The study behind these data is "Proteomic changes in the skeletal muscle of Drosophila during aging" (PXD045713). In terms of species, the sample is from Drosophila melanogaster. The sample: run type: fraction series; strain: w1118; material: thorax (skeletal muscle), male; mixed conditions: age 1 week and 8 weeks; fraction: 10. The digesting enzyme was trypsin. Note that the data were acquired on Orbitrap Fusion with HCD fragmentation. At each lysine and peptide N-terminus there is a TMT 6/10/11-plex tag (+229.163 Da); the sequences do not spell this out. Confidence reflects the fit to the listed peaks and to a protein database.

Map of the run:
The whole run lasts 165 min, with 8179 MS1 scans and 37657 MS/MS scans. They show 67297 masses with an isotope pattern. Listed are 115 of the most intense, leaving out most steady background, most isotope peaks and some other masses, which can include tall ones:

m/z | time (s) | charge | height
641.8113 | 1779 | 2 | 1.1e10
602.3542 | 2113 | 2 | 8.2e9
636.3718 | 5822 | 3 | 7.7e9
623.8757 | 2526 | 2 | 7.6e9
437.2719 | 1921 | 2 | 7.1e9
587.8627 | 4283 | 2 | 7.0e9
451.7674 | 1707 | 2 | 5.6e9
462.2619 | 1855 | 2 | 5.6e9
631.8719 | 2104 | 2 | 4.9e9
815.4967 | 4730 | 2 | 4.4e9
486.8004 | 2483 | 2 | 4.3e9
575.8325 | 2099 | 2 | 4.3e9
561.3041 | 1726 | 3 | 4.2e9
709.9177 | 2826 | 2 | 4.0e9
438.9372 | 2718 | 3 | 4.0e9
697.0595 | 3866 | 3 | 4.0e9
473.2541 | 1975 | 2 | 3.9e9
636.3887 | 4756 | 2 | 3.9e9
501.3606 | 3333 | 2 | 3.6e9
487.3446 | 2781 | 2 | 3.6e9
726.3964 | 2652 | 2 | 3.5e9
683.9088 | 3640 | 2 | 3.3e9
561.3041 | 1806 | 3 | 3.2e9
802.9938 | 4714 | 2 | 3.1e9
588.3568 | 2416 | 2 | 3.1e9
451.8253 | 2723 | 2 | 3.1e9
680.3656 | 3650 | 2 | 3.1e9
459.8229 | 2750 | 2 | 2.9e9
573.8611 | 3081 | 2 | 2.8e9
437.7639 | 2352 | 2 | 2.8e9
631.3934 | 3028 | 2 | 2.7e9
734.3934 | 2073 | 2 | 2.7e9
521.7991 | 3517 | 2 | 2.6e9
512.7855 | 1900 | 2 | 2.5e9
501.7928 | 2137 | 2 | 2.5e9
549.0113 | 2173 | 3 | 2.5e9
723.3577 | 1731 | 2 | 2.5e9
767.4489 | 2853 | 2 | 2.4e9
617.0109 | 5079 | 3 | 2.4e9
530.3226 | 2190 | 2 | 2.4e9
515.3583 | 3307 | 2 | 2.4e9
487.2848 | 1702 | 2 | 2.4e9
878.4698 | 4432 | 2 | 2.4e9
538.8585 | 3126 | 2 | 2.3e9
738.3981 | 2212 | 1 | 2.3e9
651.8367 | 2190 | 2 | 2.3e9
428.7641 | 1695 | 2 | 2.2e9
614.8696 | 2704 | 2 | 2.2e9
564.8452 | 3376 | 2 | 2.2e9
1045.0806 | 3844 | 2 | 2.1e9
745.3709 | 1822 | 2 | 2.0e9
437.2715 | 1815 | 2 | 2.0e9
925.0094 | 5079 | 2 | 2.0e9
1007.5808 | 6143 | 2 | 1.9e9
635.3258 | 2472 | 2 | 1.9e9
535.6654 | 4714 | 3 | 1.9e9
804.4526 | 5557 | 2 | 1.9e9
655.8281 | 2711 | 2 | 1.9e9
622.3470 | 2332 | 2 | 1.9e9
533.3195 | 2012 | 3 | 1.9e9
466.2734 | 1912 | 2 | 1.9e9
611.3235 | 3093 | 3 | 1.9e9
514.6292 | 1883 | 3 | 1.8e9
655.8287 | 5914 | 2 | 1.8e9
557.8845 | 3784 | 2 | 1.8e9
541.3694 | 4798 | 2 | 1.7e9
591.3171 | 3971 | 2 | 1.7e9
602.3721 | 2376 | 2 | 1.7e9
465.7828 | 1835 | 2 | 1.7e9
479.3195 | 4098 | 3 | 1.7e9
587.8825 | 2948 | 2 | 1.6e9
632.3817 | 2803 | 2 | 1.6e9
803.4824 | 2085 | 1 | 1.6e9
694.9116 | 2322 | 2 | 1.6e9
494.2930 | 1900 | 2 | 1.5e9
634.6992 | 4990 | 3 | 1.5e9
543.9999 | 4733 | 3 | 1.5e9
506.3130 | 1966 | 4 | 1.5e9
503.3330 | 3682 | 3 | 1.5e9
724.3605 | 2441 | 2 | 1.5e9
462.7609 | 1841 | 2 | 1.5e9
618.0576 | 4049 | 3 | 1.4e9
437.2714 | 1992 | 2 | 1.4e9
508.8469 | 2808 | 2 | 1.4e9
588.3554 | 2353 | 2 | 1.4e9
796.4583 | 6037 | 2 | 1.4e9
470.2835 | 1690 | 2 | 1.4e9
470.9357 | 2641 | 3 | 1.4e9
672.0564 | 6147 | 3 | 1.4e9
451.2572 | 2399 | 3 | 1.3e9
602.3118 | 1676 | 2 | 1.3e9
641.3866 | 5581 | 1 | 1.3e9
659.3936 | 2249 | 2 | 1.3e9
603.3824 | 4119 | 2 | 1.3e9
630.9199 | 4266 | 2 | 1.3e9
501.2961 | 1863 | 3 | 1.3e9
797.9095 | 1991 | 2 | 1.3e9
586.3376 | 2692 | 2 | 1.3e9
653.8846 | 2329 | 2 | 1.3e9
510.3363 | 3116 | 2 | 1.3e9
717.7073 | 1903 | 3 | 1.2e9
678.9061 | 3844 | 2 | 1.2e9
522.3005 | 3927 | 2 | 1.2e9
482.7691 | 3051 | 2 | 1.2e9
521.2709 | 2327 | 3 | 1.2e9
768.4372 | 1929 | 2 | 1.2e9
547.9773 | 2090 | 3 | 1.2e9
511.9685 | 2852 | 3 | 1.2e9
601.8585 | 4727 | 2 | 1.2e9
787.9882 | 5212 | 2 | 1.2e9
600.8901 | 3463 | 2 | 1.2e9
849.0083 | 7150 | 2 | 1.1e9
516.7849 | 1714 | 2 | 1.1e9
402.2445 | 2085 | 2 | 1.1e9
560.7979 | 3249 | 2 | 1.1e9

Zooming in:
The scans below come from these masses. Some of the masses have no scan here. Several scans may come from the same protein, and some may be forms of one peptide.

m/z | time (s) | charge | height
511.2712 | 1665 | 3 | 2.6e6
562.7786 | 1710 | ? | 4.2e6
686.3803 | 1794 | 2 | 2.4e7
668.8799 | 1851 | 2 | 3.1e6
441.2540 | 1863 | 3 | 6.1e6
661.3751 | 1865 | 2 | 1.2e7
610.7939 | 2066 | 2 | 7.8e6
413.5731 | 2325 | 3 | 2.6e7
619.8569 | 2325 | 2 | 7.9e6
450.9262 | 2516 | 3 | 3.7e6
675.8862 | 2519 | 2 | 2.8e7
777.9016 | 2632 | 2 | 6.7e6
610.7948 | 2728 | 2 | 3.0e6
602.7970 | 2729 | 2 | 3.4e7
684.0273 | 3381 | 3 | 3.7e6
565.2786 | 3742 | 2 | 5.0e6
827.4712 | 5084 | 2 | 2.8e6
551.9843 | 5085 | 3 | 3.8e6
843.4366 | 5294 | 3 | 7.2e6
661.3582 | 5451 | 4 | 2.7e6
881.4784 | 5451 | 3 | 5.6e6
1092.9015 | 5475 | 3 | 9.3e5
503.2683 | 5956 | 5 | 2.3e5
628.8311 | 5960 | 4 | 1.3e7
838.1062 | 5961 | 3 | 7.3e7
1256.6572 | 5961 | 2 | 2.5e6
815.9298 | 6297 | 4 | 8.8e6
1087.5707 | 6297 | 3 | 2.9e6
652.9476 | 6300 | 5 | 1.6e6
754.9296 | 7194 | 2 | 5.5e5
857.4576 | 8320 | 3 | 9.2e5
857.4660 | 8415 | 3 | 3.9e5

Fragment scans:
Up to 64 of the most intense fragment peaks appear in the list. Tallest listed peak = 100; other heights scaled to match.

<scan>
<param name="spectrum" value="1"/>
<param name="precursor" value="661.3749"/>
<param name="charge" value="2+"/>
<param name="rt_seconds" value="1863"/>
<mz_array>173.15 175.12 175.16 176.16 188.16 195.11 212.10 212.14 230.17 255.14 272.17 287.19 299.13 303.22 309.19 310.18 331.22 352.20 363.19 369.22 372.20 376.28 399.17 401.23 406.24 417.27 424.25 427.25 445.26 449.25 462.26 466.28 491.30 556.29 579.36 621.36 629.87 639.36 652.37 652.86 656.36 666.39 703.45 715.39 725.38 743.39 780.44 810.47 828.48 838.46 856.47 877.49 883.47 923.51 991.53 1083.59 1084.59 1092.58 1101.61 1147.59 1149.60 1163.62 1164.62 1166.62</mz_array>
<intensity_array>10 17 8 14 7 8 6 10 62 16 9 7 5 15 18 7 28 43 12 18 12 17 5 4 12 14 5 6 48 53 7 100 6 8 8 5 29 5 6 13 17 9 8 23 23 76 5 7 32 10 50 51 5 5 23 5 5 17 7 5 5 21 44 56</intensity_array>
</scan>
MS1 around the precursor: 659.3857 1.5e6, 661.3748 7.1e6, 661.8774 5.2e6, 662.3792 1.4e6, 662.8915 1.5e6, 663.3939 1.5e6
Sequences that fit:
1. TNPNSIPPPR (0.99)
Source protein: Cheerio, isoform O (cher, A0A0B4KHN1)
Assignments: 175.12 = y1, 195.11 = PP internal, 212.10 = NP internal, 230.17 = whole tag, 255.14 = y2-17, 272.17 = y2, 299.13 = PNS internal, 303.22 = a1, 331.22 = b1, 352.20 = y3-17, 369.22 = y3, 417.27 = a2, 427.25 = b2-18, 445.26 = b2, 449.25 = y4-17, 466.28 = y4, 579.36 = y5, 652.37 = p-18(2+), 652.86 = p-17(2+), 656.36 = b4, 666.39 = y6, 715.39 = a5, 725.38 = b5-18, 743.39 = b5, 780.44 = y7, 828.48 = a6, 838.46 = b6-18, 856.47 = b6, 877.49 = y8, 991.53 = y9

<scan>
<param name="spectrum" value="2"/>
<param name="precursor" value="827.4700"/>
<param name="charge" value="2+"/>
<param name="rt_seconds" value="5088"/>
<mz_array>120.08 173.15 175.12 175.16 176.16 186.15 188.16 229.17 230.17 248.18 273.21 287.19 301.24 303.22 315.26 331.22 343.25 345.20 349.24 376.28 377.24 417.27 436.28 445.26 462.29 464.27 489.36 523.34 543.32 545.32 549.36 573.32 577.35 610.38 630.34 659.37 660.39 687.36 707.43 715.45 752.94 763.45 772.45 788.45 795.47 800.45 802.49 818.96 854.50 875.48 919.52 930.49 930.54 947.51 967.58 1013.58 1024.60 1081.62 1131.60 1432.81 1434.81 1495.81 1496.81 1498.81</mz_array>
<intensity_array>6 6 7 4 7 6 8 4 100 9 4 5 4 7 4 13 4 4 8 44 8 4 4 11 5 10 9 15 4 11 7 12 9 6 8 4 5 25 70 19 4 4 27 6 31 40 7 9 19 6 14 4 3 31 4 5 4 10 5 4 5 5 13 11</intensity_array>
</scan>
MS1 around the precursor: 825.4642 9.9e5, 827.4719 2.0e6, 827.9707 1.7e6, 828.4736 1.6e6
Sequences that fit:
1. TNQGGLFPSFK (0.99)
Source protein: Alpha-(1,6)-fucosyltransferase (FucT6, Q9VYV5)
Assignments: 120.08 = immonium F, 230.17 = whole tag, 303.22 = a1, 331.22 = b1, 376.28 = y1, 417.27 = a2, 445.26 = b2, 523.34 = y2, 545.32 = a3, 573.32 = b3, 610.38 = y3, 630.34 = b4, 659.37 = a5, 687.36 = b5, 707.43 = y4, 772.45 = a6, 800.45 = b6, 818.96 = p-17(2+), 854.50 = y5, 919.52 = a7, 930.49 = b7-17, 947.51 = b7, 967.58 = y6, 1024.60 = y7, 1081.62 = y8, 1131.60 = b9

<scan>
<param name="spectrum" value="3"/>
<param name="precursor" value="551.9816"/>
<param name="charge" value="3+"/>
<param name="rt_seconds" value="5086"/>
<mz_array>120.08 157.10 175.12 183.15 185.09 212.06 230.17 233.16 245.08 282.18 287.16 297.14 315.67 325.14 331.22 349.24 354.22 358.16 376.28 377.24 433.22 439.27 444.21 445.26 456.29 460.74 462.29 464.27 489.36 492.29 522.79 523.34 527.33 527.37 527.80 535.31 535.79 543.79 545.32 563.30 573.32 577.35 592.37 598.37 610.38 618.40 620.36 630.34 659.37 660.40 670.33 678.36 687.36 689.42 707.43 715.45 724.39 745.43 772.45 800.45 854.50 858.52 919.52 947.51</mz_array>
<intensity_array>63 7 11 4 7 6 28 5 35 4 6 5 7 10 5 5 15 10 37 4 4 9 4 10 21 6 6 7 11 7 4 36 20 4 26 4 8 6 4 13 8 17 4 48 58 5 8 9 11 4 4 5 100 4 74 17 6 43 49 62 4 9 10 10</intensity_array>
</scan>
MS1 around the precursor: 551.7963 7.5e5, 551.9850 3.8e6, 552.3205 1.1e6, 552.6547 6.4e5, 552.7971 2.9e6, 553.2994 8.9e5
Same neutral mass as scan 2, in a different charge state and at about the same time. Shared peaks include scan 2's b5, b6, b7, y1, y2, y3, y4 and y5.
Sequences that fit:
1. TNQGGLFPSFK (0.99)
Source protein: Alpha-(1,6)-fucosyltransferase (FucT6, Q9VYV5)
Assignments: 120.08 = immonium F, 157.10 = PS-28 internal, 185.09 = PS internal, 230.17 = whole tag, 331.22 = b1, 354.22 = y4(2+), 376.28 = y1, 445.26 = b2, 523.34 = y2, 545.32 = a3, 573.32 = b3, 592.37 = y3-18, 610.38 = y3, 630.34 = b4, 659.37 = a5, 670.33 = b5-17, 687.36 = b5, 689.42 = y4-18, 707.43 = y4, 772.45 = a6, 800.45 = b6, 854.50 = y5, 919.52 = a7, 947.51 = b7

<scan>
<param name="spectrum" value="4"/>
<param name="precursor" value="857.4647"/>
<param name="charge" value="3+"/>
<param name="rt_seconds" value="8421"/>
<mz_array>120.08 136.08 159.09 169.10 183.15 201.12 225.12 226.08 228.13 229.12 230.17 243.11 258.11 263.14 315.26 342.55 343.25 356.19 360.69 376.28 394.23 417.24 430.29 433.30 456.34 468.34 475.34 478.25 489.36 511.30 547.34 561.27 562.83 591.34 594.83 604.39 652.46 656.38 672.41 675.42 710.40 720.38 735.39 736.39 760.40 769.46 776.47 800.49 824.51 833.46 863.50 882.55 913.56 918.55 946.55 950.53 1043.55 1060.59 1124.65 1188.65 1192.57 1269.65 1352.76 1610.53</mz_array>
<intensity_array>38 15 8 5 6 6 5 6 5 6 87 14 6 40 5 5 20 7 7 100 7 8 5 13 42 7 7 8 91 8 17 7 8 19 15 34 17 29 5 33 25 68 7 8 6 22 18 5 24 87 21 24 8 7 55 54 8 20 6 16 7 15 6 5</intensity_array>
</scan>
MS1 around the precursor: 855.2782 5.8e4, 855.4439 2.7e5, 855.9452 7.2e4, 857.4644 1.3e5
Sequences that fit:
1. TM(ox)LELLNQLDGFSSTADIK (0.99)
Source protein: 26S proteasome regulatory complex subunit p50 (Rpt5, Q9V3V6)
Assignments: 120.08 = immonium F, 201.12 = LD-28 internal, 228.13 = LN internal, 229.12 = LD internal, 230.17 = whole tag, 243.11 = NQ internal, 356.19 = LNQ internal, 376.28 = y1, 478.25 = b2, 489.36 = y2, 591.34 = b3, 604.39 = y3, 656.38 = b4-64, 675.42 = y4, 720.38 = b4, 769.46 = b5-64, 776.47 = y5, 833.46 = b5, 863.50 = y6, 882.55 = b6-64, 918.55 = a6, 946.55 = b6, 950.53 = y7, 1060.59 = b7, 1124.65 = b8-64, 1188.65 = b8, 1269.65 = y10, 1352.76 = b10-64

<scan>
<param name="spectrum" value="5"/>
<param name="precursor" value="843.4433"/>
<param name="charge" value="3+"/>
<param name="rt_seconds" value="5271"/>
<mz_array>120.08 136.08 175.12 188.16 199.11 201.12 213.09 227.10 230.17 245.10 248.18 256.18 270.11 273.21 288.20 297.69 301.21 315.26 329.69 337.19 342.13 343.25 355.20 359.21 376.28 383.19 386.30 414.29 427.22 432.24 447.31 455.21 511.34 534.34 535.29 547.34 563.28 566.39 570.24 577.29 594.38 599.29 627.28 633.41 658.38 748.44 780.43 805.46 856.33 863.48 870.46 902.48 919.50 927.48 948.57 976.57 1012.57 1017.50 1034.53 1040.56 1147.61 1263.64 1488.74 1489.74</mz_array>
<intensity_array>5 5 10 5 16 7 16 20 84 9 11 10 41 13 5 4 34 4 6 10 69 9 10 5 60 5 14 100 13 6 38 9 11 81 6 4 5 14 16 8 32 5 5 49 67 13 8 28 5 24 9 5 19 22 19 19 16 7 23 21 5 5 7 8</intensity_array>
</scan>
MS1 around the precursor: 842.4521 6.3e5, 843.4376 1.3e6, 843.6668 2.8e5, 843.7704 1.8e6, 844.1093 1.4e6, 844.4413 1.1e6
Sequences that fit:
1. ALPM(ox)PDGLPEDIDNGDVSAK (0.90)
Source protein: Eukaryotic translation elongation factor 2 (eEF2, P13060)
Assignments: 199.11 = PE-28 internal, 213.09 = PD internal, 227.10 = PE internal, 230.17 = whole tag, 245.10 = PM(ox) internal, 270.11 = PDG internal, 273.21 = a1, 301.21 = b1, 342.13 = PED internal, 376.28 = y1, 383.19 = PDGL internal, 386.30 = a2, 414.29 = b2, 447.31 = y2, 455.21 = LPED internal, 511.34 = b3, 534.34 = y3, 570.24 = PEDID internal, 594.38 = b4-64, 627.28 = PM(ox)PDGL internal, 633.41 = y4, 658.38 = b4, 748.44 = y5, 805.46 = y6, 863.48 = b7-64, 870.46 = b6, 902.48 = y7-17, 919.50 = y7, 927.48 = b7, 976.57 = b8-64, 1012.57 = a8, 1017.50 = y8-17, 1034.53 = y8, 1040.56 = b8, 1147.61 = y9, 1488.74 = y12, 1489.74 = y12 M+1

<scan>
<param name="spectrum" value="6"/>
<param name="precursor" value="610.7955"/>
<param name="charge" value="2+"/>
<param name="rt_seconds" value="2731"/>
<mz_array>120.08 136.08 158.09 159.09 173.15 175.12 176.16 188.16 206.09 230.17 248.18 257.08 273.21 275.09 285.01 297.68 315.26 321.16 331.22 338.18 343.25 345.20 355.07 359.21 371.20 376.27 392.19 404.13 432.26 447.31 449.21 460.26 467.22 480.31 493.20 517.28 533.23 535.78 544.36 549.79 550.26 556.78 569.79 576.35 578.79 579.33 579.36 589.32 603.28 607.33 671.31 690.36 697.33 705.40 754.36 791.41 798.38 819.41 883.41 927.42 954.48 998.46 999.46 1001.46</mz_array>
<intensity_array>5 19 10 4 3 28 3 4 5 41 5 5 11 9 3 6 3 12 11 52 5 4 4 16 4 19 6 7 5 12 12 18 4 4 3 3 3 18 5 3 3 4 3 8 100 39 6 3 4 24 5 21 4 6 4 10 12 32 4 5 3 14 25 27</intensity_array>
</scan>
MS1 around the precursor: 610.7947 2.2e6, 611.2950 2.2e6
Sequences that fit:
1. ETFM(ox)EYR (0.99)
Source protein: Eukaryotic translation initiation factor 3 subunit B (eIF3b, Q0E940)
Assignments: 120.08 = immonium F, 136.08 = immonium Y, 158.09 = y1-17, 175.12 = y1, 230.17 = whole tag, 321.16 = y2-17, 331.22 = a1, 338.18 = y2, 359.21 = b1, 432.26 = a2, 449.21 = y3-18, 460.26 = b2, 467.22 = y3, 550.26 = y4-64, 578.79 = p-64(2+), 579.33 = a3, 589.32 = b3-18, 607.33 = b3, 690.36 = b4-64, 697.33 = y5-64, 754.36 = b4, 798.38 = y6-64, 819.41 = b5-64, 883.41 = b5

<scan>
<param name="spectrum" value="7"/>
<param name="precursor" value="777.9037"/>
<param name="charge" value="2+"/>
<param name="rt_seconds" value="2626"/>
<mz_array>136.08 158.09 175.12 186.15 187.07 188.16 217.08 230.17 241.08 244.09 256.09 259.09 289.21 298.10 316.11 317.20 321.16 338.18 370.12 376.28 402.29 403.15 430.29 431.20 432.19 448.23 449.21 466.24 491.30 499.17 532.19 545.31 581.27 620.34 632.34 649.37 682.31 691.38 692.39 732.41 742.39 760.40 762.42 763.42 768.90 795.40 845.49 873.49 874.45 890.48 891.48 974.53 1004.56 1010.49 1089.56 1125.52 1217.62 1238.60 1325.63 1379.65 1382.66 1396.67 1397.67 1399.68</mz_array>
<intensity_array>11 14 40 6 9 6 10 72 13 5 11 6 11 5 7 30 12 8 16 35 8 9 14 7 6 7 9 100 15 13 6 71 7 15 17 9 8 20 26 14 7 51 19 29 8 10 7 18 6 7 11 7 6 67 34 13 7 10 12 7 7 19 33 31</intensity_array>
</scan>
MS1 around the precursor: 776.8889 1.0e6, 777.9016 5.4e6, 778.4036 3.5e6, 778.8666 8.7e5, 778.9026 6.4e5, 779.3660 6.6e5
Sequences that fit:
1. SLDSQLTDQYR (0.99)
Source protein: Bloated, isoform D (blo, B7YZT7)
Assignments: 136.08 = immonium Y, 158.09 = y1-17, 175.12 = y1, 217.08 = TD internal, 230.17 = whole tag, 244.09 = DQ internal, 289.21 = a1, 317.20 = b1, 321.16 = y2-17, 338.18 = y2, 402.29 = a2, 430.29 = b2, 448.23 = y3-18, 449.21 = y3-17, 466.24 = y3, 545.31 = b3, 581.27 = y4, 632.34 = b4, 682.31 = y5, 732.41 = a5, 742.39 = b5-18, 760.40 = b5, 768.90 = p-18(2+), 795.40 = y6, 845.49 = a6, 873.49 = b6, 974.53 = b7, 1010.49 = y8, 1089.56 = b8, 1125.52 = y9, 1217.62 = b9, 1238.60 = y10

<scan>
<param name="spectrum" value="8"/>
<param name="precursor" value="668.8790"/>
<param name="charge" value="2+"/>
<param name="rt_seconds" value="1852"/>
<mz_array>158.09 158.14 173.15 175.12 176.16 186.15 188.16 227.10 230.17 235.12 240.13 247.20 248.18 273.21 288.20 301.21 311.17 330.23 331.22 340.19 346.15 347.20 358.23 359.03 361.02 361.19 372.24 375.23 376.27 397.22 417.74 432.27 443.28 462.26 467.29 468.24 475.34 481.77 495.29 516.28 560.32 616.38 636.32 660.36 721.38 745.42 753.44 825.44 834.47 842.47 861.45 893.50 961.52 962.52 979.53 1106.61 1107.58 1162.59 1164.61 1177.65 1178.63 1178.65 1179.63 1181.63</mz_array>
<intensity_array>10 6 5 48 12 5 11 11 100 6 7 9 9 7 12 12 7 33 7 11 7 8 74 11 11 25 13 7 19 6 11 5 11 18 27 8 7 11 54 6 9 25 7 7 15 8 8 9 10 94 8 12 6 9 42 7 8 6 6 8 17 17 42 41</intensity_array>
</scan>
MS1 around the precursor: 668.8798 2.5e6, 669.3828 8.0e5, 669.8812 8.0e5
Sequences that fit:
1. QHPELQSLR (0.99)
Source protein: Atlastin (atl, Q9VC57)
Assignments: 158.09 = y1-17, 175.12 = y1, 227.10 = PE internal, 230.17 = whole tag, 235.12 = HP internal, 288.20 = y2, 330.23 = a1, 340.19 = PEL internal, 358.23 = b1, 361.19 = b4(2+), 375.23 = y3, 417.74 = b5(2+), 467.29 = a2, 468.24 = PELQ internal, 481.77 = b6(2+), 495.29 = b2, 516.28 = b7-18(2+), 616.38 = y5, 660.36 = p-17(2+), 721.38 = b4, 745.42 = y6, 825.44 = y7-17, 834.47 = b5, 842.47 = y7, 961.52 = y8-18, 962.52 = b6, 979.53 = y8

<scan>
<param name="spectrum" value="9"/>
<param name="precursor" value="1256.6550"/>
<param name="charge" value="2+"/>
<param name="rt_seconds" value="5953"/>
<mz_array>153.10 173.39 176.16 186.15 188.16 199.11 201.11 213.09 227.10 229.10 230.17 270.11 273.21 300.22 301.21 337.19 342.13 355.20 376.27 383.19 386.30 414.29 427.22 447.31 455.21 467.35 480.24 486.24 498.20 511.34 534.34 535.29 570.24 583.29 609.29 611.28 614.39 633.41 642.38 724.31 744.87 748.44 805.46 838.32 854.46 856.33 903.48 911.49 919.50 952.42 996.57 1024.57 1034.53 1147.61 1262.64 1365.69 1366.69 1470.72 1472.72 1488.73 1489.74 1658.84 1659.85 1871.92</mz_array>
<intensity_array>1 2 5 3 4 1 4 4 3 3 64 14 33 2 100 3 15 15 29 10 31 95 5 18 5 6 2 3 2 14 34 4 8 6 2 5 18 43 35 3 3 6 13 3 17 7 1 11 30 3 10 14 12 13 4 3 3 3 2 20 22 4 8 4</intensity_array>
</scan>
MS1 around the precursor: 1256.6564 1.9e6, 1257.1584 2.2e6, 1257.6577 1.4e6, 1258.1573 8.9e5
Compared with scan 5, this peptide measures about 16.01 Da lighter. The peaks in common include that scan's y3, y4, y5, y6, y7, y8, y9 and y12. Shifted by that mass: scan 5's b6 to 854.46, b7 to 911.49, b8 to 1024.57.
Sequences that fit:
1. ALPMPDGLPEDIDNGDVSAK (0.99)
Source protein: Eukaryotic translation elongation factor 2 (eEF2, P13060)
Assignments: 199.11 = PE-28 internal, 201.11 = PM-28 internal, 213.09 = PD internal, 227.10 = PE internal, 229.10 = PM internal, 230.17 = whole tag, 270.11 = PDG internal, 273.21 = a1, 301.21 = b1, 342.13 = PED internal, 376.27 = y1, 383.19 = PDGL internal, 386.30 = a2, 414.29 = b2, 447.31 = y2, 455.21 = LPED internal, 480.24 = PDGLP internal, 498.20 = PMPDG internal, 511.34 = b3, 534.34 = y3, 570.24 = PEDID internal, 609.29 = PDGLPE internal, 611.28 = PMPDGL internal, 614.39 = a4, 633.41 = y4, 642.38 = b4, 744.87 = y12(2+), 748.44 = y5, 805.46 = y6, 854.46 = b6, 911.49 = b7, 919.50 = y7, 996.57 = a8, 1024.57 = b8, 1034.53 = y8, 1147.61 = y9, 1262.64 = y10, 1365.69 = b11, 1366.69 = b11 M+1, 1470.72 = y12-18, 1488.73 = y12, 1489.74 = y12 M+1, 1658.84 = y14, 1659.85 = y14 M+1

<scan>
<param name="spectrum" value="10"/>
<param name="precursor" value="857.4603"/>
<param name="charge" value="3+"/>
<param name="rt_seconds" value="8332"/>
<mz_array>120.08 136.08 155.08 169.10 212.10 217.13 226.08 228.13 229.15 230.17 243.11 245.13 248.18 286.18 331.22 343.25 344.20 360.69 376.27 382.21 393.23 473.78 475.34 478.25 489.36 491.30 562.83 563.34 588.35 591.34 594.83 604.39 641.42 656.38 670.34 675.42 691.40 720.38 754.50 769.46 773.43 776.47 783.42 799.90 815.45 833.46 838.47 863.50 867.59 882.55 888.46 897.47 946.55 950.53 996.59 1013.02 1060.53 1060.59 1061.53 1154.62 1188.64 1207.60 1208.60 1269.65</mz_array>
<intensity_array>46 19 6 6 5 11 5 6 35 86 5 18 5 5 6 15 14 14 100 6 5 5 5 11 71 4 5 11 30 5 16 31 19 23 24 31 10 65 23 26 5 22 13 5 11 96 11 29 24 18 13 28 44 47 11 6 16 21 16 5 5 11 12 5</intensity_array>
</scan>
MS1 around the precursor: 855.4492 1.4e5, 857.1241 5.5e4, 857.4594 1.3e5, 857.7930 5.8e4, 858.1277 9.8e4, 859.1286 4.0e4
The same precursor as scan 4. Shared peaks include scan 4's y1, y2, y3, y4, y5, y6, y7 and y10.
Sequences that fit:
1. TM(ox)LELLNQLDGFSSTADIK (0.99)
Source protein: 26S proteasome regulatory complex subunit p50 (Rpt5, Q9V3V6)
Assignments: 120.08 = immonium F, 228.13 = LN internal, 230.17 = whole tag, 243.11 = NQ internal, 331.22 = b1, 376.27 = y1, 478.25 = b2, 489.36 = y2, 563.34 = a3, 591.34 = b3, 604.39 = y3, 656.38 = b4-64, 675.42 = y4, 720.38 = b4, 769.46 = b5-64, 776.47 = y5, 815.45 = b5-18, 833.46 = b5, 863.50 = y6, 882.55 = b6-64, 946.55 = b6, 950.53 = y7, 996.59 = b7-64, 1060.59 = b7, 1154.62 = y9, 1188.64 = b8, 1269.65 = y10

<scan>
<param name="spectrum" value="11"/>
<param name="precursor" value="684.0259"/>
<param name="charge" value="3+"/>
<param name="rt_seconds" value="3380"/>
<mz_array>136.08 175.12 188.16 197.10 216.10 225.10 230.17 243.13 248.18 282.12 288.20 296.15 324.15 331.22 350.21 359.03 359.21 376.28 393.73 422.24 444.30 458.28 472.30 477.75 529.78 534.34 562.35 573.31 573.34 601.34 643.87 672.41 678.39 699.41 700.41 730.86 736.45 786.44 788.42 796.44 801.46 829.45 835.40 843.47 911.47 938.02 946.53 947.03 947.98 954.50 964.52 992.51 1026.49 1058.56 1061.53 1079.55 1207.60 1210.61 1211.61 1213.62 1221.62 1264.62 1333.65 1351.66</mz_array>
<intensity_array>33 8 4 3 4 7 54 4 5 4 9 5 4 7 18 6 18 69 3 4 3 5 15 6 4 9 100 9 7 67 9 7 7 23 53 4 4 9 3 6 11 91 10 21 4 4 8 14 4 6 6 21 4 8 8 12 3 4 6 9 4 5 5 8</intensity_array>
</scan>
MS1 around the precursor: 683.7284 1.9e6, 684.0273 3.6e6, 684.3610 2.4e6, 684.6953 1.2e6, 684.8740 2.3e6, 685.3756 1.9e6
Sequences that fit:
1. ELEVEYSQGSHWK (0.99)
Source protein: S-adenosylmethionine decarboxylase proenzyme (SamDC, P91931)
Assignments: 136.08 = immonium Y, 197.10 = SH-28 internal, 216.10 = SQ internal, 225.10 = SH internal, 230.17 = whole tag, 243.13 = LE internal, 282.12 = GSH internal, 296.15 = HW-28 internal, 324.15 = HW internal, 331.22 = a1, 350.21 = y3(2+), 359.21 = b1, 376.28 = y1, 393.73 = y4(2+), 422.24 = y5(2+), 444.30 = a2, 472.30 = b2, 477.75 = y6-17(2+), 529.78 = y7(2+), 562.35 = y2, 573.34 = a3, 601.34 = b3, 672.41 = a4, 699.41 = y3, 700.41 = b4, 786.44 = y4, 801.46 = a5, 829.45 = b5, 843.47 = y5, 954.50 = y6-17, 964.52 = a6, 992.51 = b6, 1058.56 = y7, 1061.53 = b7-18, 1079.55 = b7, 1207.60 = b8, 1221.62 = y8, 1264.62 = b9, 1333.65 = b10-18, 1351.66 = b10

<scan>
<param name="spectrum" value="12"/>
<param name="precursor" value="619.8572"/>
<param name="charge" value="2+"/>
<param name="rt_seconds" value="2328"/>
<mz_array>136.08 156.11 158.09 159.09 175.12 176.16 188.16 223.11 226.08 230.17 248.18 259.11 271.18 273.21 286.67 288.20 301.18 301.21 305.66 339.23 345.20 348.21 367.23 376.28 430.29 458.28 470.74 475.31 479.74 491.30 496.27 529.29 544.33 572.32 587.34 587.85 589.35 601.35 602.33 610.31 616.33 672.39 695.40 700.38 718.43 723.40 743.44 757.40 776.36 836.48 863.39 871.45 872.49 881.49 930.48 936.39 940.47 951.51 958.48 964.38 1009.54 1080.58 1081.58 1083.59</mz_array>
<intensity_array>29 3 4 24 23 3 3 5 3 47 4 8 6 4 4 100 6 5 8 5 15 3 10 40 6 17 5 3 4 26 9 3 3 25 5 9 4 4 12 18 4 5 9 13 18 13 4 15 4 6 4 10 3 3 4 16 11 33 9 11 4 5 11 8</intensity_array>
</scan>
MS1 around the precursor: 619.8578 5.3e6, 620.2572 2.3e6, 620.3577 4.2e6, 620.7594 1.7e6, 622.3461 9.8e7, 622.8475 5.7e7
Sequences that fit:
1. HENIIDIR (0.99)
Source protein: Mitogen-activated protein kinase ERK-A (rl, P40417)
Assignments: 158.09 = y1-17, 175.12 = y1, 230.17 = whole tag, 271.18 = y2-17, 288.20 = y2, 339.23 = a1, 367.23 = b1, 496.27 = b2, 610.31 = b3, 695.40 = a4, 723.40 = b4, 743.44 = y6, 836.48 = b5, 872.49 = y7, 951.51 = b6

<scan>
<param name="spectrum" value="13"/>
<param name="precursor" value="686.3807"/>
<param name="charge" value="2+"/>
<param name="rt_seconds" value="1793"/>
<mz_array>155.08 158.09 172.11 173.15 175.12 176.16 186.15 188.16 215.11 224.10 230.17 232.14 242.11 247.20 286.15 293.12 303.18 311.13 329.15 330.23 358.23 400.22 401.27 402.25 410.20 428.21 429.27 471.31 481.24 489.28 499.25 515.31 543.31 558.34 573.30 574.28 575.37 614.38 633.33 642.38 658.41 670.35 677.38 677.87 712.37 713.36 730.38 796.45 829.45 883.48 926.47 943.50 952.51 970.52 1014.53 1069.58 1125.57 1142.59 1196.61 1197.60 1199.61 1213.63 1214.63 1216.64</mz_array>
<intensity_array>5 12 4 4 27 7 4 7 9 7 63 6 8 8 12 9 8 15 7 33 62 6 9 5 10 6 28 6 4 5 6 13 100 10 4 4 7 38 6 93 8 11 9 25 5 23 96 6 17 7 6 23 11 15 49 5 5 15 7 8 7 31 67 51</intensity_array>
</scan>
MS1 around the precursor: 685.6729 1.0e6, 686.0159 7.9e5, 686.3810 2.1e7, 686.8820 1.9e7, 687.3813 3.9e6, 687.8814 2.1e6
Sequences that fit:
1. QANVPGSSVAGR (0.99)
Source protein: RE35124p (BEST:HL05962, Q7JY89)
Assignments: 155.08 = PG internal, 158.09 = y1-17, 175.12 = y1, 215.11 = y2-17, 224.10 = PGS-18 internal, 230.17 = whole tag, 232.14 = y2, 242.11 = PGS internal, 286.15 = y3-17, 303.18 = y3, 329.15 = PGSS internal, 330.23 = a1, 358.23 = b1, 401.27 = a2, 402.25 = y4, 428.21 = PGSSV internal, 429.27 = b2, 489.28 = y5, 499.25 = PGSSVA internal, 515.31 = a3, 543.31 = b3, 614.38 = a4, 633.33 = y7, 642.38 = b4, 677.38 = p-18(2+), 677.87 = p-17(2+), 712.37 = y8-18, 713.36 = y8-17, 730.38 = y8, 796.45 = b6, 829.45 = y9, 883.48 = b7, 926.47 = y10-17, 943.50 = y10, 952.51 = b8-18, 970.52 = b8, 1014.53 = y11, 1069.58 = b9

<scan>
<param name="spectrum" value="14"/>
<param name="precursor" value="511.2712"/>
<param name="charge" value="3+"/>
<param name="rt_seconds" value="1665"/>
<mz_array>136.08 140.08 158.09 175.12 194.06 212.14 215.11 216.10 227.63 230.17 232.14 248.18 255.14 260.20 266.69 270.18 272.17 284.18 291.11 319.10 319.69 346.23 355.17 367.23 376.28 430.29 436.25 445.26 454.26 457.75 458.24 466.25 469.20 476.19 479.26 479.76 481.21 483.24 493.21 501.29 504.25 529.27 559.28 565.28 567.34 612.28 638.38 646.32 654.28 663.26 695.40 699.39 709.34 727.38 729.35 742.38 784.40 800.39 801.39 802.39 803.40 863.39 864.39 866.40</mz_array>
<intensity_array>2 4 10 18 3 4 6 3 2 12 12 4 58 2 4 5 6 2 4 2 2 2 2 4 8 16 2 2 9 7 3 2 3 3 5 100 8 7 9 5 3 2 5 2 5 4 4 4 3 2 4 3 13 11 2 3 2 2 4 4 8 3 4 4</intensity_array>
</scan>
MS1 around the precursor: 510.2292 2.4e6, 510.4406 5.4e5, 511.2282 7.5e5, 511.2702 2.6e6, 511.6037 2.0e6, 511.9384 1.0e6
Sequences that fit:
1. HSLAGQPEGHNR (0.99)
Source protein: Bloated, isoform D (blo, B7YZT7)
Assignments: 158.09 = y1-17, 175.12 = y1, 227.63 = b2(2+), 230.17 = whole tag, 284.18 = b3(2+), 319.69 = b4(2+), 355.17 = y6(2+), 367.23 = b1, 436.25 = b2-18, 454.26 = b2, 483.24 = y4, 567.34 = b3, 612.28 = y5, 638.38 = b4, 695.40 = b5, 709.34 = y6

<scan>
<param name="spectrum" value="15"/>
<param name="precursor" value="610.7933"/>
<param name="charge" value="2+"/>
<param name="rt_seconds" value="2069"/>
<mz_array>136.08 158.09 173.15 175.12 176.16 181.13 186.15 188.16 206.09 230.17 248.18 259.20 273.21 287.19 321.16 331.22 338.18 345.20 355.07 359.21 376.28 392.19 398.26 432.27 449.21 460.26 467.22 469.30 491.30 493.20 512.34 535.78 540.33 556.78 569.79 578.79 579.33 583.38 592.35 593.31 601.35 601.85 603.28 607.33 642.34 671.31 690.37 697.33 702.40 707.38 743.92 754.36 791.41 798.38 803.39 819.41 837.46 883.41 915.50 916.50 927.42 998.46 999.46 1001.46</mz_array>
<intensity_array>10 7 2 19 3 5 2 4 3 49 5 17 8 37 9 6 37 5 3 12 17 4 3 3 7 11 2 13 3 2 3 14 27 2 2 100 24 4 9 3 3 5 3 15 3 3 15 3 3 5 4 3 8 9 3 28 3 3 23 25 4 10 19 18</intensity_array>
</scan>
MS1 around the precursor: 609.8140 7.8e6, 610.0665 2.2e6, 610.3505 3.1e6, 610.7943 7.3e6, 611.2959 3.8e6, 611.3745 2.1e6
Same precursor as scan 6, but 11 min earlier. Recurring here: scan 6's b1, b2, b3, b4, b5, y1, y2 and y3.
Sequences that fit:
1. ETFM(ox)EYR (0.99)
Source protein: Eukaryotic translation initiation factor 3 subunit B (eIF3b, Q0E940)
Assignments: 136.08 = immonium Y, 158.09 = y1-17, 175.12 = y1, 230.17 = whole tag, 321.16 = y2-17, 331.22 = a1, 338.18 = y2, 359.21 = b1, 432.27 = a2, 449.21 = y3-18, 460.26 = b2, 467.22 = y3, 578.79 = p-64(2+), 579.33 = a3, 607.33 = b3, 690.37 = b4-64, 697.33 = y5-64, 754.36 = b4, 798.38 = y6-64, 819.41 = b5-64, 883.41 = b5

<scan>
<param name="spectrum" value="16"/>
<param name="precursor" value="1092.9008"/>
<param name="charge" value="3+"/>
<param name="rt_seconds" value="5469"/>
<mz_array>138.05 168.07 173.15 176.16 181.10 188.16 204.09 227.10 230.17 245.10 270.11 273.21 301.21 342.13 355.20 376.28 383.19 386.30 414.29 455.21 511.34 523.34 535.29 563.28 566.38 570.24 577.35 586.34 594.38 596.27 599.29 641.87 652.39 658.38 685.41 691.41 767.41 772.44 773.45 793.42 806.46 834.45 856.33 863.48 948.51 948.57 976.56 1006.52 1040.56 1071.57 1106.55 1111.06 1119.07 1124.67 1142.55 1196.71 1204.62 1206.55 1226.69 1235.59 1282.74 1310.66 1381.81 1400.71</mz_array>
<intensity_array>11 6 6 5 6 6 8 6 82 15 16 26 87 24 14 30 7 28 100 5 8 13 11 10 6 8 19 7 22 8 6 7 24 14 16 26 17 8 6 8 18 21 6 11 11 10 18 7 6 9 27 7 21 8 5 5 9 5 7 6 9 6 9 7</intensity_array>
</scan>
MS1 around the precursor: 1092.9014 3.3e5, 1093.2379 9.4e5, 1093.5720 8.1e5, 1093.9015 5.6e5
Compared with scan 5, this peptide measures about 748.37 Da heavier. Recurring here: scan 5's b1, b2, b3, b4, b8 and y1. Shifted by that mass: that scan's y3 to 1282.74 (y7 here), y4 to 1381.81 (y8 here).
Sequences that fit:
1. ALPM(ox)PDGLPEDIDNGDVSAKDEFK (0.99)
Source protein: Eukaryotic translation elongation factor 2 (eEF2, P13060)
Assignments: 227.10 = PE internal, 230.17 = whole tag, 245.10 = PM(ox) internal, 270.11 = PDG internal, 273.21 = a1, 301.21 = b1, 342.13 = PED internal, 376.28 = y1, 383.19 = PDGL internal, 386.30 = a2, 414.29 = b2, 455.21 = LPED internal, 511.34 = b3, 523.34 = y2, 570.24 = PEDID internal, 594.38 = b4-64, 641.87 = y7(2+), 652.39 = y3, 658.38 = b4, 691.41 = y8(2+), 767.41 = y4, 806.46 = b6-64, 834.45 = y11(2+), 863.48 = b7-64, 948.51 = y13(2+), 976.56 = b8-64, 1040.56 = b8, 1071.57 = p-64(3+), 1119.07 = y16(2+), 1124.67 = y5, 1282.74 = y7, 1381.81 = y8

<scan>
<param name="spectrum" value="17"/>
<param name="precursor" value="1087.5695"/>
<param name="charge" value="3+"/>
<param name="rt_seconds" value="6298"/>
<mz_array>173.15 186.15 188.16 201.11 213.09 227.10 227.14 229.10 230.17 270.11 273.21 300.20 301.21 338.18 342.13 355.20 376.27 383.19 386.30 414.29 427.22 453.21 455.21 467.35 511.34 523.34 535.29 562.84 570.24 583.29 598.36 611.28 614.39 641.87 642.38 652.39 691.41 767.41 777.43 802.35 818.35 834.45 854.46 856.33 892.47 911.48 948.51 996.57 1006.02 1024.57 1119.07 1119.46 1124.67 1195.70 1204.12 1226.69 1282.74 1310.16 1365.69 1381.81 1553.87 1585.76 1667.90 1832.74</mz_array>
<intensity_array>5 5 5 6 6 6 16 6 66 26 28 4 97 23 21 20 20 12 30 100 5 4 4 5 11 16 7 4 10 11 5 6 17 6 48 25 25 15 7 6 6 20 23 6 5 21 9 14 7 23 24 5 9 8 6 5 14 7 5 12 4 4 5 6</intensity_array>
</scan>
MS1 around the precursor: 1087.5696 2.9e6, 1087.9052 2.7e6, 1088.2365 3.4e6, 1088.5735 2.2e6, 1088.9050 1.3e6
Compared with scan 16, this peptide measures about 15.99 Da lighter. Recurring here: that scan's y5, y7, y7(2+), y8, y8(2+), y11(2+), y13(2+) and y16(2+). Shifted by that mass: scan 16's b4 to 642.38, b8 to 1024.57.
Sequences that fit:
1. ALPMPDGLPEDIDNGDVSAKDEFK (0.99)
Source protein: Eukaryotic translation elongation factor 2 (eEF2, P13060)
Assignments: 201.11 = PM-28 internal, 213.09 = PD internal, 227.10 = PE internal, 229.10 = PM internal, 230.17 = whole tag, 270.11 = PDG internal, 273.21 = a1, 301.21 = b1, 342.13 = PED internal, 376.27 = y1, 383.19 = PDGL internal, 386.30 = a2, 414.29 = b2, 455.21 = LPED internal, 511.34 = b3, 523.34 = y2, 562.84 = y5(2+), 570.24 = PEDID internal, 598.36 = y6(2+), 611.28 = PMPDGL internal, 614.39 = a4, 641.87 = y7(2+), 642.38 = b4, 652.39 = y3, 691.41 = y8(2+), 767.41 = y4, 777.43 = y10(2+), 834.45 = y11(2+), 854.46 = b6, 911.48 = b7, 948.51 = y13(2+), 996.57 = a8, 1006.02 = y14(2+), 1024.57 = b8, 1119.07 = y16(2+), 1124.67 = y5, 1195.70 = y6, 1204.12 = y18(2+), 1282.74 = y7, 1310.16 = y20(2+), 1365.69 = b11, 1381.81 = y8, 1667.90 = y11

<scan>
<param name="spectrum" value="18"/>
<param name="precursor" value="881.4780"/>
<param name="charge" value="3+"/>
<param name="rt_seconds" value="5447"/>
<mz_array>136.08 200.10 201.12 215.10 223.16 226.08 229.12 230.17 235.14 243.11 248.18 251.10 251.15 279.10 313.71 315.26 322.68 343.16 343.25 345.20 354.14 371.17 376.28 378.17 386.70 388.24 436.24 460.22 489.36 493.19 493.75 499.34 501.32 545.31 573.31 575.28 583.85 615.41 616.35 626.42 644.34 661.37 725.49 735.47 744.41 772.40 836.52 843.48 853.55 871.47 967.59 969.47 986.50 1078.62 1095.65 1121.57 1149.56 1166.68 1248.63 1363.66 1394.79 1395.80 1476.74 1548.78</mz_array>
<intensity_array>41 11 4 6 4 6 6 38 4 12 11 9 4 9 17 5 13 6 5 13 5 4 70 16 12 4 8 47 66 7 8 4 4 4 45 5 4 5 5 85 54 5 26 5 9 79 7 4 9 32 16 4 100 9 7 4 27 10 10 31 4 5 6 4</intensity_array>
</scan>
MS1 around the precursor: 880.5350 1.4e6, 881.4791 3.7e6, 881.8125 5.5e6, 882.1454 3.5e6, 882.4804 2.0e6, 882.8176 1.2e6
Sequences that fit:
1. DDIAQVDYVDLAQNQVHLK (0.99)
Source protein: Transcription elongation factor SPT5 (Spt5, Q9V460)
Assignments: 136.08 = immonium Y, 200.10 = AQ internal, 201.12 = DI-28 internal, 215.10 = VD internal, 223.16 = HL-28 internal, 229.12 = DI internal, 230.17 = whole tag, 243.11 = QN internal, 251.10 = DY-28 internal, 251.15 = HL internal, 279.10 = DY internal, 313.71 = y3(2+), 343.16 = QVD internal, 345.20 = b1, 371.17 = QNQ internal, 376.28 = y1, 378.17 = VDY internal, 460.22 = b2, 489.36 = y2, 493.19 = DYVD internal, 545.31 = a3, 573.31 = b3, 583.85 = y8(2+), 616.35 = a4, 626.42 = y3, 644.34 = b4, 725.49 = y4, 744.41 = a5, 772.40 = b5, 836.52 = y5-17, 843.48 = a6, 853.55 = y5, 871.47 = b6, 967.59 = y6, 969.47 = b7-17, 986.50 = b7, 1078.62 = y7-17, 1095.65 = y7, 1121.57 = a8, 1149.56 = b8, 1166.68 = y8, 1248.63 = b9, 1363.66 = b10, 1394.79 = y10, 1395.80 = y10 M+1, 1476.74 = b11

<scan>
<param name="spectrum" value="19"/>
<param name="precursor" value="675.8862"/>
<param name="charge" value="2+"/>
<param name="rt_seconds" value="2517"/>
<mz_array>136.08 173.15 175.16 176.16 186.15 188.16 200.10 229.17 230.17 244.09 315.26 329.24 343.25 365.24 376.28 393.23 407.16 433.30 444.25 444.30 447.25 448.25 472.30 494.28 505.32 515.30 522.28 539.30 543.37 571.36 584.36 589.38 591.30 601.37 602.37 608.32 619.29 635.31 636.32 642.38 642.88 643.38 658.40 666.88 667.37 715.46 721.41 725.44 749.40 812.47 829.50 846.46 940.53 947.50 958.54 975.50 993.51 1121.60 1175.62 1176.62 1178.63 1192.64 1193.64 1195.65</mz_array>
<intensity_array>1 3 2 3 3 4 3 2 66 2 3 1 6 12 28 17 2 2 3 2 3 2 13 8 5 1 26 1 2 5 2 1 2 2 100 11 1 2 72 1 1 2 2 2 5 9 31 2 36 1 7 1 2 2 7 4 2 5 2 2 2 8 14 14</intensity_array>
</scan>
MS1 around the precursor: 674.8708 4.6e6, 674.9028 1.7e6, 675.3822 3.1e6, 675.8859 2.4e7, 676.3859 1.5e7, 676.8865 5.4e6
Sequences that fit:
1. YENIPEK (0.99)
Source protein: Eukaryotic translation initiation factor 3 subunit B (eIF3b, Q0E940)
Assignments: 136.08 = immonium Y, 230.17 = whole tag, 244.09 = EN internal, 365.24 = a1, 376.28 = y1, 393.23 = b1, 494.28 = a2, 505.32 = y2, 522.28 = b2, 584.36 = y3-18, 602.37 = y3, 608.32 = a3, 619.29 = b3-17, 636.32 = b3, 666.88 = p-18(2+), 667.37 = p-17(2+), 715.46 = y4, 721.41 = a4, 749.40 = b4, 812.47 = y5-17, 829.50 = y5, 846.46 = b5, 940.53 = y6-18, 947.50 = a6, 958.54 = y6, 975.50 = b6

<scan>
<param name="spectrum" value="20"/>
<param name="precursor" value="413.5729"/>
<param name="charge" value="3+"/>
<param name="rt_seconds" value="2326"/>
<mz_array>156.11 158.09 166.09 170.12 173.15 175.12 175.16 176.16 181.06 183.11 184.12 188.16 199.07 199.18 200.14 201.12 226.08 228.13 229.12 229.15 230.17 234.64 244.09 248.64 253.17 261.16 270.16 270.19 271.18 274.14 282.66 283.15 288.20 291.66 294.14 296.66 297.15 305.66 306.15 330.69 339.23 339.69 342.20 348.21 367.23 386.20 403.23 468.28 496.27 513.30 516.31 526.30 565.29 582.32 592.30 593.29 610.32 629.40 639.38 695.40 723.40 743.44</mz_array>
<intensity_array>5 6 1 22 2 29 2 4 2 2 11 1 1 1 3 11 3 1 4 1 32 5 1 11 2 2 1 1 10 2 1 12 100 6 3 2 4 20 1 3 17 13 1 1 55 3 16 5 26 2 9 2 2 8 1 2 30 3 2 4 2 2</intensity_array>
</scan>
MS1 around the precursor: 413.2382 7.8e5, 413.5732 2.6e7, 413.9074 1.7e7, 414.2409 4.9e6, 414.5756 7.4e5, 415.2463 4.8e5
Same neutral mass as scan 12, in a different charge state and at about the same time. The peaks in common include scan 12's b1, b2, b3, b4, y1, y2 and y6.
Sequences that fit:
1. HENIIDIR (0.99)
Source protein: Mitogen-activated protein kinase ERK-A (rl, P40417)
Assignments: 158.09 = y1-17, 175.12 = y1, 184.12 = b1(2+), 200.14 = NI-28 internal, 201.12 = ID-28 internal, 226.08 = EN-18 internal, 228.13 = NI internal, 229.12 = ID internal, 230.17 = whole tag, 244.09 = EN internal, 248.64 = b2(2+), 270.19 = y2-18, 271.18 = y2-17, 288.20 = y2, 296.66 = b3-18(2+), 297.15 = b3-17(2+), 305.66 = b3(2+), 339.23 = a1, 342.20 = IID internal, 367.23 = b1, 386.20 = y3-17, 403.23 = y3, 468.28 = a2, 496.27 = b2, 516.31 = y4, 582.32 = a3, 592.30 = b3-18, 593.29 = b3-17, 610.32 = b3, 629.40 = y5, 695.40 = a4, 723.40 = b4, 743.44 = y6

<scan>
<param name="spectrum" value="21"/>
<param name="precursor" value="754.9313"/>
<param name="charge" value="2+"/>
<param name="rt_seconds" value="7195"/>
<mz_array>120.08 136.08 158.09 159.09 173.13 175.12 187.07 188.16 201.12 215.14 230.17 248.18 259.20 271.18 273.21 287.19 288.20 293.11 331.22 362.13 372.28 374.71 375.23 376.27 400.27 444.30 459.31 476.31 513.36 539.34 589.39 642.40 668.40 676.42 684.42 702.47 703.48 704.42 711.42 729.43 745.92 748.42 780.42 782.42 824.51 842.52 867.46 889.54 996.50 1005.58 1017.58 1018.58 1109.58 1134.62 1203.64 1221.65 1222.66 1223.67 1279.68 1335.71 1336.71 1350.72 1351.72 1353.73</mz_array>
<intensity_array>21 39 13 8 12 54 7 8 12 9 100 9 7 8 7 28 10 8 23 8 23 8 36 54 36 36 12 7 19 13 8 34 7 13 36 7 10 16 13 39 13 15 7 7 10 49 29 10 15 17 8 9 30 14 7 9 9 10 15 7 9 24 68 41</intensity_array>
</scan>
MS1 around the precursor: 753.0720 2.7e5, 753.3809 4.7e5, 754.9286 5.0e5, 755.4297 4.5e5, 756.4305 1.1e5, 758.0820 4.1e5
Sequences that fit:
1. GLLESLYESIR (0.99)
Source protein: MIP16918p (step, Q0E8N2)
Assignments: 136.08 = immonium Y, 158.09 = y1-17, 173.13 = SL-28 internal, 175.12 = y1, 201.12 = SL internal, 230.17 = whole tag, 259.20 = a1, 271.18 = y2-17, 287.19 = b1, 288.20 = y2, 293.11 = YE internal, 372.28 = a2, 375.23 = y3, 400.27 = b2, 513.36 = b3, 642.40 = b4, 711.42 = b5-18, 729.43 = b5, 745.92 = p-18(2+), 780.42 = y6, 824.51 = b6-18, 842.52 = b6, 867.46 = y7, 996.50 = y8, 1005.58 = b7, 1109.58 = y9, 1134.62 = b8, 1203.64 = b9-18, 1221.65 = b9, 1222.66 = y10, 1223.67 = y10 M+1

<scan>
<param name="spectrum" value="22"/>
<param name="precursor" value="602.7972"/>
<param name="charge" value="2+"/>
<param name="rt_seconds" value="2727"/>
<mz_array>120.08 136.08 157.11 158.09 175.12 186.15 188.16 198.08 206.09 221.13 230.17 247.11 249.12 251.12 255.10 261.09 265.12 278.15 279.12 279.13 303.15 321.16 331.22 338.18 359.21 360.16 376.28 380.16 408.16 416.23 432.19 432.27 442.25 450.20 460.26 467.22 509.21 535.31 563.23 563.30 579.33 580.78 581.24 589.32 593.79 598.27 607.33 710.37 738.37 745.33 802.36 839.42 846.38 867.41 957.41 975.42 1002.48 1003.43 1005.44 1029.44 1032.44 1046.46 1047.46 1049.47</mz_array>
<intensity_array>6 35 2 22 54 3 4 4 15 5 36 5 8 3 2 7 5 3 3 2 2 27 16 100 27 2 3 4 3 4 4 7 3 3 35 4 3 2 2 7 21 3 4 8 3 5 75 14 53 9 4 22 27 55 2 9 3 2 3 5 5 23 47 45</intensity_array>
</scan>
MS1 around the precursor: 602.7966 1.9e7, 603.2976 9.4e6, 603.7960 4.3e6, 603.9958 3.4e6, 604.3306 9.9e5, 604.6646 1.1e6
Compared with scan 15, the neutral mass is about 15.99 Da lighter. Recurring here: that scan's b1, b2, b3, y1, y2 and y3. Moved by the same mass: that scan's b4 to 738.37, b5 to 867.41.
Sequences that fit:
1. ETFMEYR (0.99)
Source protein: Eukaryotic translation initiation factor 3 subunit B (eIF3b, Q0E940)
Assignments: 120.08 = immonium F, 136.08 = immonium Y, 157.11 = y1-18, 158.09 = y1-17, 175.12 = y1, 221.13 = TF-28 internal, 230.17 = whole tag, 249.12 = TF internal, 251.12 = FM-28 internal, 261.09 = ME internal, 279.12 = FM internal, 321.16 = y2-17, 331.22 = a1, 338.18 = y2, 359.21 = b1, 380.16 = TFM internal, 408.16 = FME internal, 432.27 = a2, 442.25 = b2-18, 450.20 = y3-17, 460.26 = b2, 467.22 = y3, 509.21 = TFME internal, 579.33 = a3, 581.24 = y4-17, 589.32 = b3-18, 593.79 = p-18(2+), 598.27 = y4, 607.33 = b3, 710.37 = a4, 738.37 = b4, 745.33 = y5, 839.42 = a5, 846.38 = y6, 867.41 = b5

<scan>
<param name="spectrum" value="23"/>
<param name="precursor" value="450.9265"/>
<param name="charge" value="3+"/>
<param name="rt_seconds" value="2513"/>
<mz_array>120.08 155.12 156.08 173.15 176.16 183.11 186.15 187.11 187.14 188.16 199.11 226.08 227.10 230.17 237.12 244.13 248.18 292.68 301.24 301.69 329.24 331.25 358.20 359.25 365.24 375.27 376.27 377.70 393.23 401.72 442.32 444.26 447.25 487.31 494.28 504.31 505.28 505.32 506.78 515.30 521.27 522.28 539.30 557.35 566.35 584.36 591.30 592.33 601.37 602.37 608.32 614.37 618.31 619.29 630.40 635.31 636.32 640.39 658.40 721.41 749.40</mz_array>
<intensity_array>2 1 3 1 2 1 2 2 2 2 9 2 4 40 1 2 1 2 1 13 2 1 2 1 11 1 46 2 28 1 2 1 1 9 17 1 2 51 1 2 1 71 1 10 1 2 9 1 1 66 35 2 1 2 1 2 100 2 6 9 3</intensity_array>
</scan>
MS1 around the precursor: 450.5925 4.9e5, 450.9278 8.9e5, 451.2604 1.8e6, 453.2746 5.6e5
The same neutral mass as scan 19, at another charge and at about the same time. Shared peaks include scan 19's b1, b2, b3, b4, y1, y2 and y3.
Sequences that fit:
1. YENIPEK (0.98)
Source protein: Eukaryotic translation initiation factor 3 subunit B (eIF3b, Q0E940)
Assignments: 199.11 = PE-28 internal, 227.10 = PE internal, 230.17 = whole tag, 292.68 = y3-18(2+), 301.69 = y3(2+), 359.25 = y1-17, 365.24 = a1, 376.27 = y1, 393.23 = b1, 487.31 = y2-18, 494.28 = a2, 505.32 = y2, 522.28 = b2, 584.36 = y3-18, 602.37 = y3, 608.32 = a3, 618.31 = b3-18, 619.29 = b3-17, 636.32 = b3, 721.41 = a4, 749.40 = b4

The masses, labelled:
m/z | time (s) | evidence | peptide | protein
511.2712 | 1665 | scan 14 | HSLAGQPEGHNR | blo
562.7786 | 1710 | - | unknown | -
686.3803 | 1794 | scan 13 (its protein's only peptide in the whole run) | QANVPGSSVAGR | RE35124p (Q7JY89) (rests on one peptide)
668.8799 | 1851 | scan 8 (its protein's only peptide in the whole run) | QHPELQSLR | atl (rests on one peptide)
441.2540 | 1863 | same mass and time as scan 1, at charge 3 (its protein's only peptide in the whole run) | TNPNSIPPPR | cher (rests on one peptide)
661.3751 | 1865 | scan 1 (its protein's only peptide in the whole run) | TNPNSIPPPR | cher (rests on one peptide)
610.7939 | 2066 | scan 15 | ETFM(ox)EYR | eIF3b
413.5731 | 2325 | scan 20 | HENIIDIR | rl
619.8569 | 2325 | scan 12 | HENIIDIR | rl
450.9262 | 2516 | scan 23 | YENIPEK | eIF3b
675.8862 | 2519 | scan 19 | YENIPEK | eIF3b
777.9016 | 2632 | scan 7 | SLDSQLTDQYR | blo
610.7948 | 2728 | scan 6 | ETFM(ox)EYR | eIF3b
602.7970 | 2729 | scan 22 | ETFMEYR | eIF3b
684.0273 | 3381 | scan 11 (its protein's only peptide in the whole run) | ELEVEYSQGSHWK | SamDC (rests on one peptide)
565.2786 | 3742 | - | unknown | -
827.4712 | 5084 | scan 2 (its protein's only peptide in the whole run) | TNQGGLFPSFK | FucT6 (rests on one peptide)
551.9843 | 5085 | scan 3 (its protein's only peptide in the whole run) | TNQGGLFPSFK | FucT6 (rests on one peptide)
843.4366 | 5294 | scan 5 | ALPM(ox)PDGLPEDIDNGDVSAK | eEF2
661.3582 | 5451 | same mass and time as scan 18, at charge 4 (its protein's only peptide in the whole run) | DDIAQVDYVDLAQNQVHLK | Spt5 (rests on one peptide)
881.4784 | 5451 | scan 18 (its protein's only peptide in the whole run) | DDIAQVDYVDLAQNQVHLK | Spt5 (rests on one peptide)
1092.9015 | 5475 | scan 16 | ALPM(ox)PDGLPEDIDNGDVSAKDEFK | eEF2
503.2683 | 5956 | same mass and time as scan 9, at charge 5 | ALPMPDGLPEDIDNGDVSAK | eEF2
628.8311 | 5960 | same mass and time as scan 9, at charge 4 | ALPMPDGLPEDIDNGDVSAK | eEF2
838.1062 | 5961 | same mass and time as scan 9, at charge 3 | ALPMPDGLPEDIDNGDVSAK | eEF2
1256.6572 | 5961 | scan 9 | ALPMPDGLPEDIDNGDVSAK | eEF2
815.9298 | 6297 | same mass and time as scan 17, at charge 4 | ALPMPDGLPEDIDNGDVSAKDEFK | eEF2
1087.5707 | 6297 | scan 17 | ALPMPDGLPEDIDNGDVSAKDEFK | eEF2
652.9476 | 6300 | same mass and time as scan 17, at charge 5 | ALPMPDGLPEDIDNGDVSAKDEFK | eEF2
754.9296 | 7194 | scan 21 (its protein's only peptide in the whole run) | GLLESLYESIR | step (rests on one peptide)
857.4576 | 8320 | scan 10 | TM(ox)LELLNQLDGFSSTADIK | Rpt5
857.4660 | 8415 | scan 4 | TM(ox)LELLNQLDGFSSTADIK | Rpt5

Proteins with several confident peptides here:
- Scans 5, 9, 16 and 17: 2 peptides of Eukaryotic translation elongation factor 2 (eEF2, P13060). These scans cover residues 592-615 of its 844 residues.
- Scans 6, 15, 19, 22 and 23: 2 peptides of Eukaryotic translation initiation factor 3 subunit B (eIF3b, Q0E940). These scans cover residues 145-151 and 636-642 of its 690 residues.
- Scans 7 and 14: 2 peptides of Bloated, isoform D (blo, B7YZT7). These scans cover residues 583-593 and 987-998 of its 1269 residues.